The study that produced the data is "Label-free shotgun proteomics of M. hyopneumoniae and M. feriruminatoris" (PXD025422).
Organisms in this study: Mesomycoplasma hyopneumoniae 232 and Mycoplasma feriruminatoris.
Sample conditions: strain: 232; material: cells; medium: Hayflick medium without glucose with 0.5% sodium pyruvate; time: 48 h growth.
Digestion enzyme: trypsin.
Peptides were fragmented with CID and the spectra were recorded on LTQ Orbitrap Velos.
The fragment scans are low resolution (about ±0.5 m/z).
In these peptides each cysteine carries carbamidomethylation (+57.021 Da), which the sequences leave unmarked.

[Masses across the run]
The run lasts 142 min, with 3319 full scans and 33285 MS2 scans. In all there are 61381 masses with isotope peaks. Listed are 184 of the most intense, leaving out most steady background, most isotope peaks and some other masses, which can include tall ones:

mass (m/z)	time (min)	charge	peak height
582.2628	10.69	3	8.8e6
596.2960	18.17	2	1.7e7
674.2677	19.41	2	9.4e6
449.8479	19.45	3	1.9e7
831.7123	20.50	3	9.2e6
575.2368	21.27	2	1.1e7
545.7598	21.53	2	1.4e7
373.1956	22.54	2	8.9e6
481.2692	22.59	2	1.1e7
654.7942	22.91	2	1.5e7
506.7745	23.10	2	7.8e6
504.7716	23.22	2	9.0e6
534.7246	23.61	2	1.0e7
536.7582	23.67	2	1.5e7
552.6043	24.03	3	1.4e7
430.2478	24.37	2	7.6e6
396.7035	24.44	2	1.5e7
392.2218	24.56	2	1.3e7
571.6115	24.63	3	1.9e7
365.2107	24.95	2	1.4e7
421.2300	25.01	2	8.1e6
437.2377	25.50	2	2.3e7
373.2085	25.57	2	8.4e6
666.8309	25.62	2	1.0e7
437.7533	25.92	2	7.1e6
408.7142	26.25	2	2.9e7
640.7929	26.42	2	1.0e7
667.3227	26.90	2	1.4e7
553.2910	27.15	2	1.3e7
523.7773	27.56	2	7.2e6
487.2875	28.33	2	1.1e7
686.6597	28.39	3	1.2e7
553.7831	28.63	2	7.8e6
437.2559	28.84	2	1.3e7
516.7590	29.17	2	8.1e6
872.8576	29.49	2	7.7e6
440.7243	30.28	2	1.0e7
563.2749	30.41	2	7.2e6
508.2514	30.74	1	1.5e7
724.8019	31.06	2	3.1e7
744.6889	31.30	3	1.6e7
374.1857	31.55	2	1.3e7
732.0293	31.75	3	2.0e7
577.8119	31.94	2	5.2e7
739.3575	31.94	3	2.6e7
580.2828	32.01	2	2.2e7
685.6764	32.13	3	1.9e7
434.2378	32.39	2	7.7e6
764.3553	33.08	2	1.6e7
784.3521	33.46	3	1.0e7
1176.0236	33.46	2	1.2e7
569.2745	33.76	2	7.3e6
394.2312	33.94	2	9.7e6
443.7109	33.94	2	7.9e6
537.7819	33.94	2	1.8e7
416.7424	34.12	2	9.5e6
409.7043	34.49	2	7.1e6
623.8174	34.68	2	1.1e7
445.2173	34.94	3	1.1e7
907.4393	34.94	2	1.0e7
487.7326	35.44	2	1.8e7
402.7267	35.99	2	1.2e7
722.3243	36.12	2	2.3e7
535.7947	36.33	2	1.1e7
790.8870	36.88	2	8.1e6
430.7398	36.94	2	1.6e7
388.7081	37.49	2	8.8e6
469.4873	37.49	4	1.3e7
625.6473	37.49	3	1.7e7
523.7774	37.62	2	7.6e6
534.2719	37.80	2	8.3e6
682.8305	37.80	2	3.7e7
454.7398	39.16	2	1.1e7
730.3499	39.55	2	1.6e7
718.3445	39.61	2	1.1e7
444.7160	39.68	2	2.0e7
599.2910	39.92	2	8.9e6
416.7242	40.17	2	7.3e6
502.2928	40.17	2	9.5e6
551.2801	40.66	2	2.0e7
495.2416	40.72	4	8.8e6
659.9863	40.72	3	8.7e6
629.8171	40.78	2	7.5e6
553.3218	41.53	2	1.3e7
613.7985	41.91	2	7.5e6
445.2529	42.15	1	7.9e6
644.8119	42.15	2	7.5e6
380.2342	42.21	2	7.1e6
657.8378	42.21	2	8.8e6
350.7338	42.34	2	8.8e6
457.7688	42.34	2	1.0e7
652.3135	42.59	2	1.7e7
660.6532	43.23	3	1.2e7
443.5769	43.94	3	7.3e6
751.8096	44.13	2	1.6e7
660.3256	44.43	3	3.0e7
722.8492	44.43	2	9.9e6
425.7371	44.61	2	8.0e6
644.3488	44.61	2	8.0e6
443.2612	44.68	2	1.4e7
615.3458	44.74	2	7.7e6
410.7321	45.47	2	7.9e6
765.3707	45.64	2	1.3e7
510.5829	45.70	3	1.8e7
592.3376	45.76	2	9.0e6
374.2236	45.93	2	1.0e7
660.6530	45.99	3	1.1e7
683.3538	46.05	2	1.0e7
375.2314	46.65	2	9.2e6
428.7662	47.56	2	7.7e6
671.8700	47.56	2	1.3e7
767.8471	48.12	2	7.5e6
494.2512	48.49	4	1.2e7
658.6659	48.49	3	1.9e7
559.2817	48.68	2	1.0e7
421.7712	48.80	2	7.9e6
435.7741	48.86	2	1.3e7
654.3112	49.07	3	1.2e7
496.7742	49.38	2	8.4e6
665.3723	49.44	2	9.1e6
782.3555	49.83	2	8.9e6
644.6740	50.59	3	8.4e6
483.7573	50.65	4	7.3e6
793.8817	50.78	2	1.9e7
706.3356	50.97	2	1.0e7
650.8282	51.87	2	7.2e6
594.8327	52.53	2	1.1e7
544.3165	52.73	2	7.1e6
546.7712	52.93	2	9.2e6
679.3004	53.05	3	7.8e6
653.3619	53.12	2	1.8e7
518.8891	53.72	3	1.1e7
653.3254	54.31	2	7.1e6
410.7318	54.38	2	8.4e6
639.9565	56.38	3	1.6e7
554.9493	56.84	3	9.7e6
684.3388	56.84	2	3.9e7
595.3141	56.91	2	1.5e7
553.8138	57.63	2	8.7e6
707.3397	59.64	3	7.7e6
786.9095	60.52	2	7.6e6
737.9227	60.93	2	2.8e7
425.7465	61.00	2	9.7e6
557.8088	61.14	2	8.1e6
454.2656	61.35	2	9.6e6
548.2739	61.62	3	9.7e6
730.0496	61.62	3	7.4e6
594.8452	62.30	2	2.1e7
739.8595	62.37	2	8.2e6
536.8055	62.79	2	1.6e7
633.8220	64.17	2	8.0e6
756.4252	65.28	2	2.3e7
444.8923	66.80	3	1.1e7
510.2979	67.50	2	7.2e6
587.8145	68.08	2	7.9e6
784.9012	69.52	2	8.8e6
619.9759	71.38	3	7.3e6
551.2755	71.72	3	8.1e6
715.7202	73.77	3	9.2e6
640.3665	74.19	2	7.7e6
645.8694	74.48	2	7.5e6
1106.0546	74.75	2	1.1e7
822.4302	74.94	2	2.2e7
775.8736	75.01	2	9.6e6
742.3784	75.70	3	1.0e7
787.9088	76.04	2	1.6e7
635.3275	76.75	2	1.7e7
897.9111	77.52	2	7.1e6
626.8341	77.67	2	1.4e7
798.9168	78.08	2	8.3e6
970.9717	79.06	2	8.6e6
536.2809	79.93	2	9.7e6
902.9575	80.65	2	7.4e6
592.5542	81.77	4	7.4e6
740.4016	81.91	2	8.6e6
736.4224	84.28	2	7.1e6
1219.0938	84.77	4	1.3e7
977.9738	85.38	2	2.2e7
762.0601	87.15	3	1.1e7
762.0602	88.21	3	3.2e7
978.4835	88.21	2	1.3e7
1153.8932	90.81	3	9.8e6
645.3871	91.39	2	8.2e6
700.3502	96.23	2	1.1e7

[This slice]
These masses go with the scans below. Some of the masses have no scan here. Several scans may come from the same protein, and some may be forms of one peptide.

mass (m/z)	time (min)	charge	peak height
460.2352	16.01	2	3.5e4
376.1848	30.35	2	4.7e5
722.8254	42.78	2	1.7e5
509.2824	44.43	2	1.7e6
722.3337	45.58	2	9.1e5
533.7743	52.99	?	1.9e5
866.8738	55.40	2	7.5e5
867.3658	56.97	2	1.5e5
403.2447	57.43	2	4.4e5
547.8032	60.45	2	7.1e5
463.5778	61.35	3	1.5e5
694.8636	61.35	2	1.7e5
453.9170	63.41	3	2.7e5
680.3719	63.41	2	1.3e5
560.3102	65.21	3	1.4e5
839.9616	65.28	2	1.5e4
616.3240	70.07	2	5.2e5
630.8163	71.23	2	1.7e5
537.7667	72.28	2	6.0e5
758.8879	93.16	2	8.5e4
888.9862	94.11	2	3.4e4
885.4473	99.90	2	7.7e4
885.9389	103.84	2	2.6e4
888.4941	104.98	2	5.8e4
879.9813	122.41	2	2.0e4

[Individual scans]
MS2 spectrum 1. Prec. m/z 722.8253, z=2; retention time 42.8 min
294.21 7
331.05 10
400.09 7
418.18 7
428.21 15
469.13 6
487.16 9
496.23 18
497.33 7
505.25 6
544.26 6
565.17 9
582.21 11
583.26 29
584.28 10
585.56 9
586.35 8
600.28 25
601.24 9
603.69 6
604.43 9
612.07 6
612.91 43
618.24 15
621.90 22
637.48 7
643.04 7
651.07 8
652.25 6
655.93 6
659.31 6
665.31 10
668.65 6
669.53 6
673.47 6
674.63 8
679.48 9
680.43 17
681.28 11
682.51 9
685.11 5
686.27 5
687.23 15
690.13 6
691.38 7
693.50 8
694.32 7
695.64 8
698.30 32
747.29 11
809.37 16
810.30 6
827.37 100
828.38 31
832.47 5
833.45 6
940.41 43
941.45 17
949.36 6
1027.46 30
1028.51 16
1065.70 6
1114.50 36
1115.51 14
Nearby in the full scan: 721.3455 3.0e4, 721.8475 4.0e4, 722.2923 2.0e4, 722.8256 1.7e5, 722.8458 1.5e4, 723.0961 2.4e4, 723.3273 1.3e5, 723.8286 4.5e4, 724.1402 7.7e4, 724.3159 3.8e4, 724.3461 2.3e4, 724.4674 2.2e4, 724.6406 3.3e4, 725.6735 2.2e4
Suggested sequence: SDQSSLEN(deam)STTFK
Certainty: 98%
What each peak is: y2 294.21 | b3 331.05 | b4-H2O 400.09 | b4 418.18 | b5-H2O 487.16 | y4 496.23 | y4 M+1 497.33 | b5 505.25 | y5-H2O 565.17 | y5 583.26 | y5 M+1 584.28 | b6-H2O 600.28 | y11-H2O(2+) 612.91 | b6 618.24 | y11(2+) 621.90 | y12(2+) 679.48 | y6 698.30 | b7 747.29 | y7-H2O 809.37 | y7 827.37 | y7 M+1 828.38 | y8 940.41 | y8 M+1 941.45 | b9 949.36 | y9 1027.46 | y9 M+1 1028.51 | y10 1114.50 | y10 M+1 1115.51

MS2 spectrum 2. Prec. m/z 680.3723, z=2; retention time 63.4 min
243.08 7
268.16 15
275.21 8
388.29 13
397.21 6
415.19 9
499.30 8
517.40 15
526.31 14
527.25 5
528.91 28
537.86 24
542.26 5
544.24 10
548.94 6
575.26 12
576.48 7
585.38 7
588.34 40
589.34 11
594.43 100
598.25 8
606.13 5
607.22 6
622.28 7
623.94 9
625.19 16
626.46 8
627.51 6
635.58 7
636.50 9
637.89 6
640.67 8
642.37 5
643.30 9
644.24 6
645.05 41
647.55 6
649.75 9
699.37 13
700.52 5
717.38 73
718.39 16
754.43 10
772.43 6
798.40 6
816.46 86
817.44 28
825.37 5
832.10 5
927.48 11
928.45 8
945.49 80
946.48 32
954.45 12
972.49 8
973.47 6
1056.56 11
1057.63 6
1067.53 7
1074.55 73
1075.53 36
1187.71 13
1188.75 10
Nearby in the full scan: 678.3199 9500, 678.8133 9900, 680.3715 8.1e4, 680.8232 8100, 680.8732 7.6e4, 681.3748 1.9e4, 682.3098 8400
Suggested sequence: ATIEEVEAEIKK
Certainty: 99%
What each peak is: b3-H2O 268.16 | y2 275.21 | y3 388.29 | b4-H2O 397.21 | b4 415.19 | y4-H2O 499.30 | y4 517.40 | b5-H2O 526.31 | y9-H2O(2+) 528.91 | y9(2+) 537.86 | b5 544.24 | y10-H2O(2+) 585.38 | y5 588.34 | y5 M+1 589.34 | y10(2+) 594.43 | b6 643.30 | y11(2+) 645.05 | y6-H2O 699.37 | y6-H2O M+1 700.52 | y6 717.38 | y6 M+1 718.39 | b7-H2O 754.43 | b7 772.43 | y7-H2O 798.40 | y7 816.46 | y7 M+1 817.44 | b8-H2O 825.37 | y8-H2O 927.48 | y8 945.49 | y8 M+1 946.48 | b9-H2O 954.45 | b9 972.49 | b9 M+1 973.47 | y9-H2O 1056.56 | y9-H2O M+1 1057.63 | b10-H2O 1067.53 | y9 1074.55 | y9 M+1 1075.53 | y10 1187.71 | y10 M+1 1188.75

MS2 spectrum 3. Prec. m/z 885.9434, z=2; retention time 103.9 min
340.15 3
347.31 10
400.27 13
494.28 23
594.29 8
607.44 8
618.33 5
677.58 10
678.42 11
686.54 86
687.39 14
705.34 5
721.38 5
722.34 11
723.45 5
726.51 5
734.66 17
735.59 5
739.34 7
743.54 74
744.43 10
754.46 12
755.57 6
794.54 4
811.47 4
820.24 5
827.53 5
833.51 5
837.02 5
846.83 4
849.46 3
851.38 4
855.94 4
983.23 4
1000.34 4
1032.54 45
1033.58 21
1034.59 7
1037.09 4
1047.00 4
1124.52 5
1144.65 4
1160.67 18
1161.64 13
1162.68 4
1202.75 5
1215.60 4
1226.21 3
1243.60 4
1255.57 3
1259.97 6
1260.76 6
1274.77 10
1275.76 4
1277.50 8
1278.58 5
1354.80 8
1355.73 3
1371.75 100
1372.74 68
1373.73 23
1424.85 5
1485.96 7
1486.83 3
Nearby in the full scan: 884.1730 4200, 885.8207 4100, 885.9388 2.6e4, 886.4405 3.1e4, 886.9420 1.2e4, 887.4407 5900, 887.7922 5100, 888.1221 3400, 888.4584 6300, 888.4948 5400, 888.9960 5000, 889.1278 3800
Suggested sequence: N(deam)GLNPNQYDFIFSLK
Certainty: 80%
Alternatives: NGLN(deam)PNQYDFIFSLK 10%
What each peak is, taking the likeliest candidate: y3 347.31 | b4 400.27 | y4 494.28 | b6-NH3 594.29 | y5 607.44 | y11-H2O(2+) 677.58 | y11(2+) 686.54 | b7-H2O 721.38 | b7-NH3 722.34 | b7-NH3 M+1 723.45 | y12-H2O(2+) 734.66 | b7 739.34 | y12(2+) 743.54 | y6 754.46 | y6 M+1 755.57 | y8 1032.54 | y8 M+1 1033.58 | y9 1160.67 | y9 M+1 1161.64 | y10 1274.77 | y10 M+1 1275.76 | b11 1277.50 | b11 M+1 1278.58 | y11-NH3 1354.80 | y11-NH3 M+1 1355.73 | y11 1371.75 | y11 M+1 1372.74 | b12 1424.85

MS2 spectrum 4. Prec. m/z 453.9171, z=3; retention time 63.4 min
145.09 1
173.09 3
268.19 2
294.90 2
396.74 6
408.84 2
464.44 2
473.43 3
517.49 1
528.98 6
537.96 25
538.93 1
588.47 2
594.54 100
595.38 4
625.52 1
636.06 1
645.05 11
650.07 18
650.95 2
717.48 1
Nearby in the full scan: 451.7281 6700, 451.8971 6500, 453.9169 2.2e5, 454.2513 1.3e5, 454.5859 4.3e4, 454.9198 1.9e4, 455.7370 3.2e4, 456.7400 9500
The same neutral mass as scan 2, in a different charge state and at about the same time. The peaks in common include that scan's y6, y9(2+), y10(2+) and y11(2+).
Suggested sequence: ATIEEVEAEIKK
Certainty: 99%
What each peak is: b2 173.09 | y10(3+) 396.74 | y7(2+) 408.84 | y8(2+) 473.43 | y9-H2O(2+) 528.98 | y9(2+) 537.96 | y10(2+) 594.54 | y11(2+) 645.05 | y6 717.48

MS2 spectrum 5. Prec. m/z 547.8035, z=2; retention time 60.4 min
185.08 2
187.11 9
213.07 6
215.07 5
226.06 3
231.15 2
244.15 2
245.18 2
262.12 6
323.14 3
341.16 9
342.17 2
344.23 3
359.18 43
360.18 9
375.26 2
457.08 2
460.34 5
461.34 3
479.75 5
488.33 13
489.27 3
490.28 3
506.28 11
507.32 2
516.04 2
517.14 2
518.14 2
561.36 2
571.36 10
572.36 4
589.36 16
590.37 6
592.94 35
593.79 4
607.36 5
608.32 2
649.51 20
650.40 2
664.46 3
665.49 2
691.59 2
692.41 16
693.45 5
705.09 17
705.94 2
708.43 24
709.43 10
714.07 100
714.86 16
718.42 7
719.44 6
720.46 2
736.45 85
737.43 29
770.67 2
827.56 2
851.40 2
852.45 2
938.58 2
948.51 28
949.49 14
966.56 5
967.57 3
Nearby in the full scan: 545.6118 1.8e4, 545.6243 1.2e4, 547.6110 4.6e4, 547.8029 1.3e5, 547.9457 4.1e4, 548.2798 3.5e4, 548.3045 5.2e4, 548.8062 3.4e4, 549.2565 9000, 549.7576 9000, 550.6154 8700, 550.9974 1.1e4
Suggested sequence: RAFITFPDK
Certainty: 99%
What each peak is: y2-H2O 244.15 | y2 262.12 | y3-H2O 341.16 | y3 359.18 | y3 M+1 360.18 | b3 375.26 | a4 460.34 | b4 488.33 | y4 506.28 | y4 M+1 507.32 | a5 561.36 | b5-H2O 571.36 | b5 589.36 | y5 607.36 | y5 M+1 608.32 | a6 708.43 | b6-H2O 718.42 | b6 736.45 | b6 M+1 737.43 | y8 938.58 | b8 948.51 | b8 M+1 949.49

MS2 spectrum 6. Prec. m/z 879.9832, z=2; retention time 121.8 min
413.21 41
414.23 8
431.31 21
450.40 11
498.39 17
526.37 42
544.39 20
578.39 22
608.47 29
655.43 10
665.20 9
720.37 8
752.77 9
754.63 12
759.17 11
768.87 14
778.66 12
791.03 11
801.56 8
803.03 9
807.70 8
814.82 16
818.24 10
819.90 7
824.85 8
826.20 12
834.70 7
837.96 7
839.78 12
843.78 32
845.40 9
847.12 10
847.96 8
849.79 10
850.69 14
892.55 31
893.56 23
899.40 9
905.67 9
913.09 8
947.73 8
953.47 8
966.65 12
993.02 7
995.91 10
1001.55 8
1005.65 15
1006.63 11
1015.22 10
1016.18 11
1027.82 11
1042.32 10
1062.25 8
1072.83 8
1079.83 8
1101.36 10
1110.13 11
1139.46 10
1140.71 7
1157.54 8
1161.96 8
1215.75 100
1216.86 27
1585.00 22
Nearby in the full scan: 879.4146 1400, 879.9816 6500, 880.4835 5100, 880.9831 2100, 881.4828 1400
Suggested sequence: (pyro)-QFATLPIINSIQQFR
Certainty: 99%
What each peak is: b4-H2O 413.21 | b4 431.31 | y3 450.40 | b5-H2O 526.37 | b5 544.39 | y4 578.39 | y10(2+) 608.47 | y11(2+) 665.20 | b7 754.63 | y6 778.66 | y14(2+) 824.85 | y7 892.55 | y8 1005.65 | y8 M+1 1006.63 | y10 1215.75 | y10 M+1 1216.86 | b14 1585.00

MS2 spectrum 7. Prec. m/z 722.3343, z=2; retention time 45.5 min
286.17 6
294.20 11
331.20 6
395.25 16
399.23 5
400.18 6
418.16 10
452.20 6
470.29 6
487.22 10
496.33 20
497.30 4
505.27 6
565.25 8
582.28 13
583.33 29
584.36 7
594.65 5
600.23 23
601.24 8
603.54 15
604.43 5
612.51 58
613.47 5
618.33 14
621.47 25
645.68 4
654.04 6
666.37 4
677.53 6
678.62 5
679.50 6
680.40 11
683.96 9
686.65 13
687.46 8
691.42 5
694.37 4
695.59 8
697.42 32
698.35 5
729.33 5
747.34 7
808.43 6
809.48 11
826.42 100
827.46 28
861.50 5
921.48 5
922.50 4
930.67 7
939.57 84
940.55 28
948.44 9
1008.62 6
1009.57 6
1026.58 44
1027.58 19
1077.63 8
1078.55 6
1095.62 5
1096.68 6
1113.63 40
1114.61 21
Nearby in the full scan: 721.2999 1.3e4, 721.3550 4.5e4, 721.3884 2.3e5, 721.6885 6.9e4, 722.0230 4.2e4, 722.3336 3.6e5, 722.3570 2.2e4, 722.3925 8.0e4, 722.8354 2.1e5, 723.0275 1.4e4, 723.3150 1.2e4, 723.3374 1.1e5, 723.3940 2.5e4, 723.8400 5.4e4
Against scan 1, the neutral mass is about 0.98 Da lighter. Shared peaks include scan 1's b4, b5, b6, b7, y2, y4, y5 and y11(2+).
Suggested sequence: SDQSSLENSTTFK
Certainty: 99%
What each peak is: y2 294.20 | b3 331.20 | y3 395.25 | b4-H2O 400.18 | b4 418.16 | y8(2+) 470.29 | b5-H2O 487.22 | y4 496.33 | y4 M+1 497.30 | b5 505.27 | y5-H2O 565.25 | y5 583.33 | y5 M+1 584.36 | b6-H2O 600.23 | b6-H2O M+1 601.24 | y11-H2O(2+) 612.51 | b6 618.33 | y11(2+) 621.47 | y6-NH3 680.40 | y6 697.42 | y6 M+1 698.35 | b7-H2O 729.33 | b7 747.34 | y7-H2O 808.43 | y7-NH3 809.48 | y7 826.42 | y7 M+1 827.46 | b8 861.50 | y8-H2O 921.48 | y8 939.57 | y8 M+1 940.55 | b9 948.44 | y9-H2O 1008.62 | y9 1026.58 | y9 M+1 1027.58 | y10-H2O 1095.62 | y10 1113.63 | y10 M+1 1114.61

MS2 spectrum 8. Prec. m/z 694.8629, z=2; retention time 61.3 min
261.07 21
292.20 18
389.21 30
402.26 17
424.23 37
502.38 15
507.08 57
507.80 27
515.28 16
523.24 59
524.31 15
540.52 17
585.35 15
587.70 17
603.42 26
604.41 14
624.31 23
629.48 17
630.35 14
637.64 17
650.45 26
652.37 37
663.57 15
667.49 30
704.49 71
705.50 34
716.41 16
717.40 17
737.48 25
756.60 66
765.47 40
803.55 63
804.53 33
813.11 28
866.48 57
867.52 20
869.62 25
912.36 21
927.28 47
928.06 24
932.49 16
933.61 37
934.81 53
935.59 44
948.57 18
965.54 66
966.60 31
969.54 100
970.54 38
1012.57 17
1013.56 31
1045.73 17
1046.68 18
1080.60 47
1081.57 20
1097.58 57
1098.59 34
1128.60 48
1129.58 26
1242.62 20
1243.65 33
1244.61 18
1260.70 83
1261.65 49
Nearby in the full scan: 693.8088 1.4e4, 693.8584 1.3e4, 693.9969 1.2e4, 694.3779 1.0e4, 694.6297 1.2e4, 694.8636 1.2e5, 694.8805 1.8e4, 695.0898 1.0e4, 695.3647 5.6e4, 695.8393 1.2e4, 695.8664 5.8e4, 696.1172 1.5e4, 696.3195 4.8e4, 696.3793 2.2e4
Suggested sequence: KYQGFLEVYNK
Certainty: 99%
What each peak is: y2 261.07 | b2 292.20 | b3-H2O 402.26 | y3 424.23 | y4 523.24 | y4 M+1 524.31 | b5 624.31 | y5 652.37 | b6 737.48 | y6 765.47 | b7 866.48 | b7 M+1 867.52 | b8-NH3 948.57 | b8 965.54 | b8 M+1 966.60 | y8 969.54 | y8 M+1 970.54 | y9 1097.58 | y9 M+1 1098.59 | b9 1128.60 | b9 M+1 1129.58 | b10 1242.62 | y10 1260.70 | y10 M+1 1261.65

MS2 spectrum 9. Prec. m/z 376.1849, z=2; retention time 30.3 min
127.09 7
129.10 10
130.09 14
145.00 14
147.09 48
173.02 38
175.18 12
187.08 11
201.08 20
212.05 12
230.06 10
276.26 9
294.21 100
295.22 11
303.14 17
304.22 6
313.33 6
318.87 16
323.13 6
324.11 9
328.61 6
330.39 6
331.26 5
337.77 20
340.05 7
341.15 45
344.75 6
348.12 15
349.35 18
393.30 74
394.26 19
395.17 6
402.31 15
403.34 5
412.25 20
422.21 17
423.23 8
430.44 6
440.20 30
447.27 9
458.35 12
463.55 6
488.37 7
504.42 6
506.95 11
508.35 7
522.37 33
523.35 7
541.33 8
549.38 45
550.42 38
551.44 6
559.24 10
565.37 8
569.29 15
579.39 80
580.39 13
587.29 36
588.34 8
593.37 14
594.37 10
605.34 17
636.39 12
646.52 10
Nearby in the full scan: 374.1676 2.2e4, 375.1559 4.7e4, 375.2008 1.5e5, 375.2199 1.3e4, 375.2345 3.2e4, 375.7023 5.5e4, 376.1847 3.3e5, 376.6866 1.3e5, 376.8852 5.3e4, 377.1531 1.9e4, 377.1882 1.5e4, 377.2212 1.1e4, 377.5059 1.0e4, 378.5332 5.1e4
Suggested sequence: DGGEVFK
Certainty: 99%
What each peak is: y1-H2O 129.10 | y1-NH3 130.09 | y1 147.09 | b2 173.02 | b3-H2O 212.05 | b3 230.06 | y2-H2O 276.26 | y2 294.21 | y6(2+) 318.87 | b4-H2O 341.15 | y3 393.30 | y3 M+1 394.26 | b5-H2O 440.20 | b5 458.35 | y4-H2O 504.42 | y4 522.37 | y4 M+1 523.35 | y5 579.39 | y5 M+1 580.39 | b6-H2O 587.29 | b6-H2O M+1 588.34 | b6 605.34 | y6 636.39

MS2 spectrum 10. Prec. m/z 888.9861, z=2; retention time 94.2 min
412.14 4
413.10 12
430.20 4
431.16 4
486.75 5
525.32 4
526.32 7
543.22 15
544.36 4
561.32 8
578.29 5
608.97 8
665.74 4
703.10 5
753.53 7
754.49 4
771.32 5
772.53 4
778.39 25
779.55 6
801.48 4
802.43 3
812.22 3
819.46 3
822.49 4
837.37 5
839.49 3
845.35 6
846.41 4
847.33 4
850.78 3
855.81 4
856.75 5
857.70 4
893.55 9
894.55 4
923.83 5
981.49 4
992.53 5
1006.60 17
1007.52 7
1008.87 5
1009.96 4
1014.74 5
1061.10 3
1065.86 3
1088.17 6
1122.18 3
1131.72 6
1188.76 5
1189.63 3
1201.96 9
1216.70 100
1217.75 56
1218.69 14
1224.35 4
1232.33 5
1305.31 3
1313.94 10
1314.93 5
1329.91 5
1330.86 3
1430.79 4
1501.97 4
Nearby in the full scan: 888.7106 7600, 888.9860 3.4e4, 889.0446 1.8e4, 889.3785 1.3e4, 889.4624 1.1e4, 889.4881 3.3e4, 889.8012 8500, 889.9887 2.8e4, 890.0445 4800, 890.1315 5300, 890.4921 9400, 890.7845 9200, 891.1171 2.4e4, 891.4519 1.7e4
Suggested sequence: QFATLPIIN(deam)SIQQFR
Certainty: 98%
What each peak is: b4-H2O 430.20 | b5-H2O 543.22 | b5 561.32 | y4 578.29 | y10(2+) 608.97 | b7-H2O 753.53 | y6 778.39 | y6 M+1 779.55 | y7 893.55 | y7 M+1 894.55 | b9-H2O 981.49 | y8 1006.60 | y8 M+1 1007.52 | y10 1216.70 | y10 M+1 1217.75 | y11 1329.91 | y11 M+1 1330.86 | y12 1430.79 | y13 1501.97

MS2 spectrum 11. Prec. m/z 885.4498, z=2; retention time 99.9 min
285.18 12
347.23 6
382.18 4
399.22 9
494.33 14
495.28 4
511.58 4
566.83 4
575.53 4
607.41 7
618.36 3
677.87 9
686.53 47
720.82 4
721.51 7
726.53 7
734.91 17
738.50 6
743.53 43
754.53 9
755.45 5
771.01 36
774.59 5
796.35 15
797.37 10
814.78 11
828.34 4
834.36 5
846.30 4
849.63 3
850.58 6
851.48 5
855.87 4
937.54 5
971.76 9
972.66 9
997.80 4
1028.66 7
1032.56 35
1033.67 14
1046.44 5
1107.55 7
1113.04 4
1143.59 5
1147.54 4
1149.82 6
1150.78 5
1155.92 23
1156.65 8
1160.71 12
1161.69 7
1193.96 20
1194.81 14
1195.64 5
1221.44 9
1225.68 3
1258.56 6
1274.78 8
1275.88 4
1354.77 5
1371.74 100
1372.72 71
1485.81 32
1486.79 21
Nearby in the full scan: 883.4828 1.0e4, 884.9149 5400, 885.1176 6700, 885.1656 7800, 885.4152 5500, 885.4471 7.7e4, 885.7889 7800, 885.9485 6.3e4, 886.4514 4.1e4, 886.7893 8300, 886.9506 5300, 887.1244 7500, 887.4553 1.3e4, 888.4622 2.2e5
Suggested sequence: NGLNPNQYDFIFSLK
Certainty: 99%
What each peak is: b3 285.18 | y3 347.23 | b4-NH3 382.18 | b4 399.22 | y4 494.33 | y4 M+1 495.28 | y5 607.41 | y11(2+) 686.53 | b7 738.50 | y12(2+) 743.53 | y6 754.53 | y6 M+1 755.45 | y8 1032.56 | y8 M+1 1033.67 | y9-NH3 1143.59 | y9 1160.71 | y9 M+1 1161.69 | b11-H2O 1258.56 | y10 1274.78 | y10 M+1 1275.88 | y11-NH3 1354.77 | y11 1371.74 | y11 M+1 1372.72 | y12 1485.81 | y12 M+1 1486.79

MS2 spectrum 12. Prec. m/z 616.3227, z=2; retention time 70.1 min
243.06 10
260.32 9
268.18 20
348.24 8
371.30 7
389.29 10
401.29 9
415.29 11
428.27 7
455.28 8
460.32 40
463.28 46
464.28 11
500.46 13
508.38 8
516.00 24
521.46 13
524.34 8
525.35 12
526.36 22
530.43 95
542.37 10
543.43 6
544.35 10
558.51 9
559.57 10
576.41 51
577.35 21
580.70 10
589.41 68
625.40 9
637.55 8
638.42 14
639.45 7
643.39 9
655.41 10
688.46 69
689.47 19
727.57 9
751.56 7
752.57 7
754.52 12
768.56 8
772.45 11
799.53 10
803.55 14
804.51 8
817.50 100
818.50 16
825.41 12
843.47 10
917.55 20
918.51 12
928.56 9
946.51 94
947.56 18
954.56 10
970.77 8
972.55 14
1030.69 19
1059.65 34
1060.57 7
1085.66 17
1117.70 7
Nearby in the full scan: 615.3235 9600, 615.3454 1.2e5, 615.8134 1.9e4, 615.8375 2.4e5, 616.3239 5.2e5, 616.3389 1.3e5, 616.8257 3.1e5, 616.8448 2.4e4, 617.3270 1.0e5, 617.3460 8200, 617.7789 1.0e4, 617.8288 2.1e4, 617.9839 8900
Against scan 2, this peptide measures about 128.10 Da lighter. The peaks in common include scan 2's b4, b5, b6, b7 and b9. Moved by the same mass: scan 2's y3 to 260.32 (y2 here), y4 to 389.29 (y3 here), y5 to 460.32 (y4 here), y6 to 589.41 (y5 here), y7 to 688.46 (y6 here).
Suggested sequence: ATIEEVEAEIK
Certainty: 99%
What each peak is: y2 260.32 | b3-H2O 268.18 | y3-H2O 371.30 | y3 389.29 | b4 415.29 | y4 460.32 | b5-H2O 526.36 | y9(2+) 530.43 | b5 544.35 | y5 589.41 | b6-H2O 625.40 | b6 643.39 | y6 688.46 | y6 M+1 689.47 | b7-H2O 754.52 | b7 772.45 | y7-H2O 799.53 | y7 817.50 | y7 M+1 818.50 | b8-H2O 825.41 | b8 843.47 | y8-H2O 928.56 | y8 946.51 | y8 M+1 947.56 | b9-H2O 954.56 | b9 972.55 | y9 1059.65 | y9 M+1 1060.57 | b10 1085.66

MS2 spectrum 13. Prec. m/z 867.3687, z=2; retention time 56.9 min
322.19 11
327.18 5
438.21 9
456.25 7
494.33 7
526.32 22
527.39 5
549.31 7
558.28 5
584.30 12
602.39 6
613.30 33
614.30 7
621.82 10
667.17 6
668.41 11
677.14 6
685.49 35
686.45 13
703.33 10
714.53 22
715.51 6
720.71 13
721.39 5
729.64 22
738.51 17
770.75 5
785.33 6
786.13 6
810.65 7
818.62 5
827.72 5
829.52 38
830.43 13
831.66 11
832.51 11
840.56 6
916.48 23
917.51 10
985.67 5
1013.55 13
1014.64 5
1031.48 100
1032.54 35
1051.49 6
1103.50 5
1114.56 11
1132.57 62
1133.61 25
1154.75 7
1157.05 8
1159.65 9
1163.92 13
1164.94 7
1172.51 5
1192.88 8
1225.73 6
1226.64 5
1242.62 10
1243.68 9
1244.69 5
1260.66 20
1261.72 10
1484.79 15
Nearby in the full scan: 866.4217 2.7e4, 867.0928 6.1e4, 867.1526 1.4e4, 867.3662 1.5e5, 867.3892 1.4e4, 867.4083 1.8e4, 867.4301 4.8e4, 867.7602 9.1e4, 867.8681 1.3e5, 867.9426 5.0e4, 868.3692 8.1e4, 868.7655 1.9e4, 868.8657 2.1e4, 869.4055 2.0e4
Suggested sequence: EESQQTN(deam)SDTSGFFR
Certainty: 98%
What each peak is: y2 322.19 | b4-H2O 456.25 | y4 526.32 | y4 M+1 527.39 | b5-H2O 584.30 | b5 602.39 | y5 613.30 | y5 M+1 614.30 | y11-H2O(2+) 621.82 | b6 703.33 | y6 714.53 | y6 M+1 715.51 | y13(2+) 738.51 | y7 829.52 | y7 M+1 830.43 | y8 916.48 | y8 M+1 917.51 | y9-H2O 1013.55 | y9-H2O M+1 1014.64 | y9 1031.48 | y9 M+1 1032.54 | b10-H2O 1103.50 | y10-H2O 1114.56 | y10 1132.57 | y10 M+1 1133.61 | y11-H2O 1242.62 | y11-H2O M+1 1243.68 | y11 1260.66 | y11 M+1 1261.72

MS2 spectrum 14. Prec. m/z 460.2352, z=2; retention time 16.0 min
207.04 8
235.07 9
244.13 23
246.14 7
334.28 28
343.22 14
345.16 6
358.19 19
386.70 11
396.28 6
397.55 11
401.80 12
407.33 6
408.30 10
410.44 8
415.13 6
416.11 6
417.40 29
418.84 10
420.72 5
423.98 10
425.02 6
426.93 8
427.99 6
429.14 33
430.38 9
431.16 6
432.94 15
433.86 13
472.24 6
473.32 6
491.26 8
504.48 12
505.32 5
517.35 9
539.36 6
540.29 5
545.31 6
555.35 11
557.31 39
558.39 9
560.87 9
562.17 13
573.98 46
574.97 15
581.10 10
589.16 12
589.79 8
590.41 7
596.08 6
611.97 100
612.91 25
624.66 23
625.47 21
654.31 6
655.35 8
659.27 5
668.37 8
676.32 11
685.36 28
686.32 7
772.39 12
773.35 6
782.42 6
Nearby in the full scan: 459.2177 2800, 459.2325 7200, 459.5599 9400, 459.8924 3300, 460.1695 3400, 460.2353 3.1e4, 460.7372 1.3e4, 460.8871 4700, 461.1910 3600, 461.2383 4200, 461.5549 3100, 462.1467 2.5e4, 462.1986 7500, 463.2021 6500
Suggested sequence: FSQQANPK
Certainty: 99%
What each peak is: a2 207.04 | b2 235.07 | y2 244.13 | y6(2+) 343.22 | b3-H2O 345.16 | y3 358.19 | y7(2+) 386.70 | y4 429.14 | b4 491.26 | b5-NH3 545.31 | y5 557.31 | y5 M+1 558.39 | b5 562.17 | b6-NH3 659.27 | y6-NH3 668.37 | b6 676.32 | y6 685.36 | y6 M+1 686.32 | y7 772.39 | b7 773.35

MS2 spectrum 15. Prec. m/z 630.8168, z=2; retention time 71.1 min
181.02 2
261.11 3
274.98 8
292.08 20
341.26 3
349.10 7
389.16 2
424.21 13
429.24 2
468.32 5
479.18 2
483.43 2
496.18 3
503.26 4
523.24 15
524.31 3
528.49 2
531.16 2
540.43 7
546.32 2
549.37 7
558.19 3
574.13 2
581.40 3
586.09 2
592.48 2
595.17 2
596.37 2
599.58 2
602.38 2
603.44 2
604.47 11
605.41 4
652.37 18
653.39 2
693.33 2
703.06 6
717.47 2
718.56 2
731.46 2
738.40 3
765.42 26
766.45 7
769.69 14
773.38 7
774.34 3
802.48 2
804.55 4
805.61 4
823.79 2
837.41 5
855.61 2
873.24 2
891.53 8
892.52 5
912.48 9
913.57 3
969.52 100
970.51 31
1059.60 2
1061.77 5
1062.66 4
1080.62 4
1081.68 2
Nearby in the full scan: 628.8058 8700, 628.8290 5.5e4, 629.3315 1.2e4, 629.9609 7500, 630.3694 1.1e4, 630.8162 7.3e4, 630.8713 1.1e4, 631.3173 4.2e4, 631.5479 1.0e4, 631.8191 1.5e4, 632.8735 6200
Relative to scan 8, the neutral mass is about 128.09 Da lighter. Recurring here: that scan's y2, y3, y4, y5, y6 and y8. Moved by the same mass: scan 8's b5 to 496.18 (b4 here), b7 to 738.40 (b6 here), b8 to 837.41 (b7 here).
Suggested sequence: YQGFLEVYNK
Certainty: 99%
What each peak is: y2 261.11 | b2-NH3 274.98 | b2 292.08 | b3 349.10 | y3 424.21 | a4 468.32 | b4-NH3 479.18 | b4 496.18 | y4 523.24 | y4 M+1 524.31 | y9(2+) 549.37 | y5 652.37 | y5 M+1 653.39 | b6 738.40 | y6 765.42 | y6 M+1 766.45 | b7 837.41 | y7 912.48 | y7 M+1 913.57 | y8 969.52 | y8 M+1 970.51 | y9-NH3 1080.62 | y9-NH3 M+1 1081.68

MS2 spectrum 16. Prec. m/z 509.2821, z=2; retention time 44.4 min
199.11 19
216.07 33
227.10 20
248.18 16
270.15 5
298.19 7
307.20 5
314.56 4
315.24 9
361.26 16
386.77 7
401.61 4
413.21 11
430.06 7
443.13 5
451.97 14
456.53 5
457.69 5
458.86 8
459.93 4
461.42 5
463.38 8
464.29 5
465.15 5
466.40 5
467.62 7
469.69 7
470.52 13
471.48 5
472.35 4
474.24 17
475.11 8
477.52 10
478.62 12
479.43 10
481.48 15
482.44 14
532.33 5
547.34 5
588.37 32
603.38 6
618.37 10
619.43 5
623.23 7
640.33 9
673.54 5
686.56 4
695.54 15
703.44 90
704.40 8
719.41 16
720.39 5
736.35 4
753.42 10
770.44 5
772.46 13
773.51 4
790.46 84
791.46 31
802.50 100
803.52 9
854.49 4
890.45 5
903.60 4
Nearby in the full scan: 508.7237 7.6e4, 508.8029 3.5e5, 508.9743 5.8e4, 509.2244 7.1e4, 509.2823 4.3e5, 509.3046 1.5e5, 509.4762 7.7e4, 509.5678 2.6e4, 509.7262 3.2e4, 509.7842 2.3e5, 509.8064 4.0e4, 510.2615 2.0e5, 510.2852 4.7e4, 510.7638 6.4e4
Suggested sequence: TNVDNIITK
Certainty: 99%
What each peak is: b2-NH3 199.11 | b2 216.07 | y2 248.18 | b3-NH3 298.19 | b3 315.24 | y3 361.26 | b4-NH3 413.21 | y8(2+) 458.86 | y4 474.24 | y5 588.37 | b6-NH3 640.33 | y6 703.44 | y6 M+1 704.40 | b7-NH3 753.42 | b7 770.44 | y7 802.50 | y7 M+1 803.52 | b8-NH3 854.49

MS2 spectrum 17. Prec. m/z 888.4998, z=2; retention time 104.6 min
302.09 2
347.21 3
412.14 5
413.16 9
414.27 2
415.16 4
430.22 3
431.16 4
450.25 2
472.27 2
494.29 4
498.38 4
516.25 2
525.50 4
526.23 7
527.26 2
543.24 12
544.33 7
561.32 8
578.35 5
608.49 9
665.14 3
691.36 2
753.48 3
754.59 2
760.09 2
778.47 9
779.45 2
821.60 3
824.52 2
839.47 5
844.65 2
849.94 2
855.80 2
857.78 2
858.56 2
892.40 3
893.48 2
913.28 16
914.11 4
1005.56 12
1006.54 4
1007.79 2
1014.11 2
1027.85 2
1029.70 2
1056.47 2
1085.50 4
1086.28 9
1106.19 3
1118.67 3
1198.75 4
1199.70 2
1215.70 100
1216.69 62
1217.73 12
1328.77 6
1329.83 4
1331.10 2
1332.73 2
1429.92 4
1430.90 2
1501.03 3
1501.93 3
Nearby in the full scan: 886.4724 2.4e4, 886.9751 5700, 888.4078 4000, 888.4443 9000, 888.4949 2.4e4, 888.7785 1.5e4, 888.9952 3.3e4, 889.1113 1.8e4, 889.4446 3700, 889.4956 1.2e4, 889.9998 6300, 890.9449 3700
Against scan 10, this peptide measures about 0.97 Da lighter. Shared peaks include scan 10's y4, y6 and y10(2+).
Suggested sequence: QFATLPIINSIQQFR
Certainty: 90%
What each peak is: b3 347.21 | b4-H2O 430.22 | b4-NH3 431.16 | y3 450.25 | b5-H2O 543.24 | y4 578.35 | y10(2+) 608.49 | y11(2+) 665.14 | y5 691.36 | b7-H2O 753.48 | y6 778.47 | y6 M+1 779.45 | y7 892.40 | y7 M+1 893.48 | y8 1005.56 | y8 M+1 1006.54 | b10 1085.50 | y9 1118.67 | b11 1198.75 | b11 M+1 1199.70 | y10 1215.70 | y10 M+1 1216.69 | y11 1328.77 | y11 M+1 1329.83 | y12 1429.92 | y12 M+1 1430.90

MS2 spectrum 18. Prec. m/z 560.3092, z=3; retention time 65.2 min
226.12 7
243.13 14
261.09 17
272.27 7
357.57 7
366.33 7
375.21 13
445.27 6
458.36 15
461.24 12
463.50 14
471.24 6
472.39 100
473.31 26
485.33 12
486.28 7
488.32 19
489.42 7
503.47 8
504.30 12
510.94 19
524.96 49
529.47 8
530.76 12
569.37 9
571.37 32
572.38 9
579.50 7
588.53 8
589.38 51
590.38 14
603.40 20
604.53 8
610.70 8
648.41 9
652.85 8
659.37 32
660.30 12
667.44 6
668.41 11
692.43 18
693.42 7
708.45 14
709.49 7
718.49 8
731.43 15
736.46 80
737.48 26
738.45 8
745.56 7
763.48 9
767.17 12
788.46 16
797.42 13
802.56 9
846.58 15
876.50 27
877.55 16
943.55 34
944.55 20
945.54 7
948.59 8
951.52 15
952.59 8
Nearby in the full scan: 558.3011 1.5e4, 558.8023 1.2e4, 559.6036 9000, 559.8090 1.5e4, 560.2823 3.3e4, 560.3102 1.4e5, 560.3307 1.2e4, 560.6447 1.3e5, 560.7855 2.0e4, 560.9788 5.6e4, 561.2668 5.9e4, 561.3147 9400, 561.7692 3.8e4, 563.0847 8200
Compared with scan 5, this peptide measures about 584.31 Da heavier. Shared peaks include that scan's b4, b5, b6 and b8. Shifted by that mass: that scan's y2 to 846.58 (y7 here), y3 to 943.55 (y8 here).
Suggested sequence: RAFITFPDKVEVEK
Certainty: 99%
What each peak is: y6(2+) 366.33 | b3 or y3 375.21 | b4-NH3 471.24 | y8(2+) 472.39 | b4 488.32 | b4 M+1 489.42 | y4 504.30 | b5-H2O 571.37 | b10-H2O(2+) 579.50 | b10(2+) 588.53 | b5 589.38 | b5 M+1 590.38 | y5 603.40 | y5 M+1 604.53 | a6 708.45 | b6-H2O 718.49 | y6 731.43 | b6 736.46 | b6 M+1 737.48 | b13(2+) 767.17 | y7 846.58 | y8 943.55 | y8 M+1 944.55 | b8 948.59

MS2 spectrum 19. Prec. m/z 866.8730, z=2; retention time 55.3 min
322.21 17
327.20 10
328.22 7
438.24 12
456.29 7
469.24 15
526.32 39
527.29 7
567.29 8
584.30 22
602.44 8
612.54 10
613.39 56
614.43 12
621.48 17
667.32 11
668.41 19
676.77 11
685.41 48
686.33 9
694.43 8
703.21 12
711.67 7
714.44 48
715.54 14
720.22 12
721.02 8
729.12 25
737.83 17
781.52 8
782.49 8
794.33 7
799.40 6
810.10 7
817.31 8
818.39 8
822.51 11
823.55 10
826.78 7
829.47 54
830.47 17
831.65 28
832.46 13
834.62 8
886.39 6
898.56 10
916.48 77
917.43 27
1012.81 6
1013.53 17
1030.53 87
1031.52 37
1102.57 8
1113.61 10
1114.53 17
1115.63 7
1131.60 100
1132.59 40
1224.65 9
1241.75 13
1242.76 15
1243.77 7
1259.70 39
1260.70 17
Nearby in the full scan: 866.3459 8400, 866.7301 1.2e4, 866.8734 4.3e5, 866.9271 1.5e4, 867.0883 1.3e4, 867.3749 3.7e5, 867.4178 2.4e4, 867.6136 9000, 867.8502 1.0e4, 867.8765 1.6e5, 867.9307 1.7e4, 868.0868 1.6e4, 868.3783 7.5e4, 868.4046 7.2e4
Against scan 13, the neutral mass is about 0.99 Da lighter. Recurring here: that scan's b5, b6, y2, y4, y5, y6, y7 and y8.
Suggested sequence: EESQQTNSDTSGFFR
Certainty: 99%
What each peak is: y2 322.21 | b4-H2O 456.29 | y3 469.24 | y4 526.32 | y4 M+1 527.29 | b5-H2O 584.30 | b5 602.44 | y5 613.39 | y5 M+1 614.43 | y11-H2O(2+) 621.48 | b6-H2O or y12-H2O(2+) 685.41 | y12(2+) 694.43 | b6 703.21 | y6 714.44 | y6 M+1 715.54 | y13(2+) 737.83 | b7-H2O 799.40 | b7 817.31 | y7 829.47 | y7 M+1 830.47 | b8-H2O 886.39 | y8 916.48 | y8 M+1 917.43 | y9-NH3 1013.53 | y9 1030.53 | y9 M+1 1031.52 | b10-H2O 1102.57 | y10-H2O 1113.61 | y10-NH3 1114.53 | y10-NH3 M+1 1115.63 | y10 1131.60 | y10 M+1 1132.59 | y11 1259.70 | y11 M+1 1260.70

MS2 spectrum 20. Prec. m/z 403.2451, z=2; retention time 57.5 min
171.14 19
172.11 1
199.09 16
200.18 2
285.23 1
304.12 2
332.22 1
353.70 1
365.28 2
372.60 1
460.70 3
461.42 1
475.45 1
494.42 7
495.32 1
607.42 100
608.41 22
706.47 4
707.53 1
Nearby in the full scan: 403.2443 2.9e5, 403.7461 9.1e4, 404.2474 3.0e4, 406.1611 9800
Suggested sequence: VVLEFAK
Certainty: 99%
What each peak is: a2 171.14 | b2 199.09 | y3 365.28 | y4 494.42 | y4 M+1 495.32 | y5 607.42 | y5 M+1 608.41 | y6 706.47 | y6 M+1 707.53

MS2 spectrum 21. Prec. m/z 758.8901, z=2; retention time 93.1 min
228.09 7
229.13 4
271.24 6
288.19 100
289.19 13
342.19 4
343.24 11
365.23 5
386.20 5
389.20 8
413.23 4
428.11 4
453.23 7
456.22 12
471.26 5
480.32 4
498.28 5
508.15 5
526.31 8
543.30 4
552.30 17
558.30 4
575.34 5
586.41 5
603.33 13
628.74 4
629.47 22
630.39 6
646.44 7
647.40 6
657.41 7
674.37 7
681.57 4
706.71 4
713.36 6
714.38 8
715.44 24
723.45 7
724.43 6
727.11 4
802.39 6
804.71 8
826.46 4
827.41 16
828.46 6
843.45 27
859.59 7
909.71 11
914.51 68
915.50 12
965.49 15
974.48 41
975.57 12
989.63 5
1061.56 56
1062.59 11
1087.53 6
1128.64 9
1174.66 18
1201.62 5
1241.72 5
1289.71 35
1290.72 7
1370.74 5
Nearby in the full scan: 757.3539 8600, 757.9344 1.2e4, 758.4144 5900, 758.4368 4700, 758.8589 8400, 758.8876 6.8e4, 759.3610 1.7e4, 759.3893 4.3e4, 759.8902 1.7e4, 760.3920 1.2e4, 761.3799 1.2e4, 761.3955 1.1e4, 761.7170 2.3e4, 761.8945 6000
Suggested sequence: NLDLFAQYYIEK
Certainty: 99%
What each peak is: b2 228.09 | b3 343.24 | y3 389.20 | b4 456.22 | y4 552.30 | a5 575.34 | b5-NH3 586.41 | b5 603.33 | a6 646.44 | b6-NH3 657.41 | b6 674.37 | y5 715.44 | b7 802.39 | y6-NH3 826.46 | y6 843.45 | y7 914.51 | y7 M+1 915.50 | b8 965.49 | y8 1061.56 | y8 M+1 1062.59 | b9 1128.64 | y9 1174.66 | b10 1241.72 | y10 1289.71 | y10 M+1 1290.72 | b11 1370.74

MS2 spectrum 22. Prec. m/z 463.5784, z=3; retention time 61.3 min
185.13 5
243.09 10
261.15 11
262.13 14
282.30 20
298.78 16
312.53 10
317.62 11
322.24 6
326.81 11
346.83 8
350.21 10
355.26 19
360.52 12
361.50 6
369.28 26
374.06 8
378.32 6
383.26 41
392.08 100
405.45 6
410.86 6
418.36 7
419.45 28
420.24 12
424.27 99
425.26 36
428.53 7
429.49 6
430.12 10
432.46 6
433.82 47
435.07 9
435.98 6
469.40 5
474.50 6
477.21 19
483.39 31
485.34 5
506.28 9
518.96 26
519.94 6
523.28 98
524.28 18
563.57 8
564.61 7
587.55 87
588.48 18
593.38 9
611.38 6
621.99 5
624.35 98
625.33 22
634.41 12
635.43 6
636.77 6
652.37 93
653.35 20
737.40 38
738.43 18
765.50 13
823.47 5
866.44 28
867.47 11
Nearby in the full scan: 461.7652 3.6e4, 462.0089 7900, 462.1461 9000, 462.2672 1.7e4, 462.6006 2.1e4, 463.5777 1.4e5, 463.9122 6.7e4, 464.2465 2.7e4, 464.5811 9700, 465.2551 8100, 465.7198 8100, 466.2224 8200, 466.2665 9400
The same neutral mass as scan 8, in a different charge state and at about the same time. Shared peaks include scan 8's b5, b6, b7, y2, y3, y4, y5 and y6.
Suggested sequence: KYQGFLEVYNK
Certainty: 99%
What each peak is: y2 261.15 | y4(2+) 262.13 | b5(2+) 312.53 | y5-H2O(2+) 317.62 | y5(2+) 326.81 | b6(2+) 369.28 | y6(2+) 383.26 | y3 424.27 | y3 M+1 425.26 | b7(2+) 433.82 | b4 477.21 | b8(2+) 483.39 | y8(2+) 485.34 | y4-NH3 506.28 | y4 523.28 | y4 M+1 524.28 | b5 624.35 | b5 M+1 625.33 | y5 652.37 | y5 M+1 653.35 | b6 737.40 | b6 M+1 738.43 | y6 765.50 | b7 866.44 | b7 M+1 867.47

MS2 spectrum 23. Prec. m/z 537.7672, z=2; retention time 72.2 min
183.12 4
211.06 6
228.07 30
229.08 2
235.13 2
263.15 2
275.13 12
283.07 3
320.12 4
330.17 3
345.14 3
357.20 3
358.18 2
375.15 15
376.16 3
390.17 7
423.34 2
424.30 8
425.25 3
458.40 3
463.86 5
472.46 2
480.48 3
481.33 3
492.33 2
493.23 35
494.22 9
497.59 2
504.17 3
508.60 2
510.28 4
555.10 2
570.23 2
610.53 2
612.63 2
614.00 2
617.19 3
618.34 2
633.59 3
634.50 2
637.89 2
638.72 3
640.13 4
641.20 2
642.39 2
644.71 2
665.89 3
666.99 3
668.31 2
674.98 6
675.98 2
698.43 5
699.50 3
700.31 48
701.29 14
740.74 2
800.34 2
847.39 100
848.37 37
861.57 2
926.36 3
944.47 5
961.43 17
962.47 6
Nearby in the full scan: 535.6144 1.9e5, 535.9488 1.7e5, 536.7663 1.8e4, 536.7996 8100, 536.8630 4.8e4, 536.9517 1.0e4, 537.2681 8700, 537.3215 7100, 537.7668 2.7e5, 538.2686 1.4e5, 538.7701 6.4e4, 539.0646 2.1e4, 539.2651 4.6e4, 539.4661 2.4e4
Suggested sequence: INFYFDGAK
Certainty: 85%
What each peak is: b2-NH3 211.06 | b2 228.07 | y3 275.13 | b3-H2O 357.20 | b3 375.15 | b3 M+1 376.16 | y4 390.17 | y7(2+) 424.30 | a4 510.28 | b5-NH3 668.31 | y6 700.31 | y6 M+1 701.29 | b6 800.34 | y7 847.39 | y7 M+1 848.37 | y8-NH3 944.47 | y8 961.43 | y8 M+1 962.47

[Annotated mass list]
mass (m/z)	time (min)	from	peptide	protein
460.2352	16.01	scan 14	FSQQANPK	mhp446
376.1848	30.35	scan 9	DGGEVFK	mhp446
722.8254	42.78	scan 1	SDQSSLEN(deam)STTFK	mhp446
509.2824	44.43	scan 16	TNVDNIITK	mhp446
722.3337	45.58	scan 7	SDQSSLENSTTFK	mhp446
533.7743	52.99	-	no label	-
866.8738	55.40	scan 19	EESQQTNSDTSGFFR	mhp446
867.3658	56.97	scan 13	EESQQTN(deam)SDTSGFFR	mhp446
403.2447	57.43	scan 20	VVLEFAK	mhp446
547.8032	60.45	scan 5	RAFITFPDK	mhp446
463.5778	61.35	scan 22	KYQGFLEVYNK	mhp446
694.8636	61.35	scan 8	KYQGFLEVYNK	mhp446
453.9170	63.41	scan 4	ATIEEVEAEIKK	mhp446
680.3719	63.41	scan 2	ATIEEVEAEIKK	mhp446
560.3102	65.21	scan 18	RAFITFPDKVEVEK	mhp446
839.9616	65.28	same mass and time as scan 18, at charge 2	RAFITFPDKVEVEK	mhp446
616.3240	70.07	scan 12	ATIEEVEAEIK	mhp446
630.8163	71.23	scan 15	YQGFLEVYNK	mhp446
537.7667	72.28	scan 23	INFYFDGAK	mhp446
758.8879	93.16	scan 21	NLDLFAQYYIEK	mhp446
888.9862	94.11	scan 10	QFATLPIIN(deam)SIQQFR	mhp446
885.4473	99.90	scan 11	NGLNPNQYDFIFSLK	mhp446
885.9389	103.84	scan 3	N(deam)GLNPNQYDFIFSLK (site uncertain)	mhp446
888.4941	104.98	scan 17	QFATLPIINSIQQFR	mhp446
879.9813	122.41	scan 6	(pyro)-QFATLPIINSIQQFR	mhp446

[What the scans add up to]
- Scans 1, 2, 3, 4, 5, 6, 7, 8, 9, 10, 11, 12, 13, 14, 15, 16, 17, 18, 19, 20, 21, 22 and 23: 16 peptides of DUF1410 domain-containing protein (mhp446, Q600K9, Mesomycoplasma hyopneumoniae). These scans cover residues 1911-1919, 1926-1962, 1984-1995, 2009-2021, 2026-2037, 2043-2088 and 2102-2119 of its 3834 residues.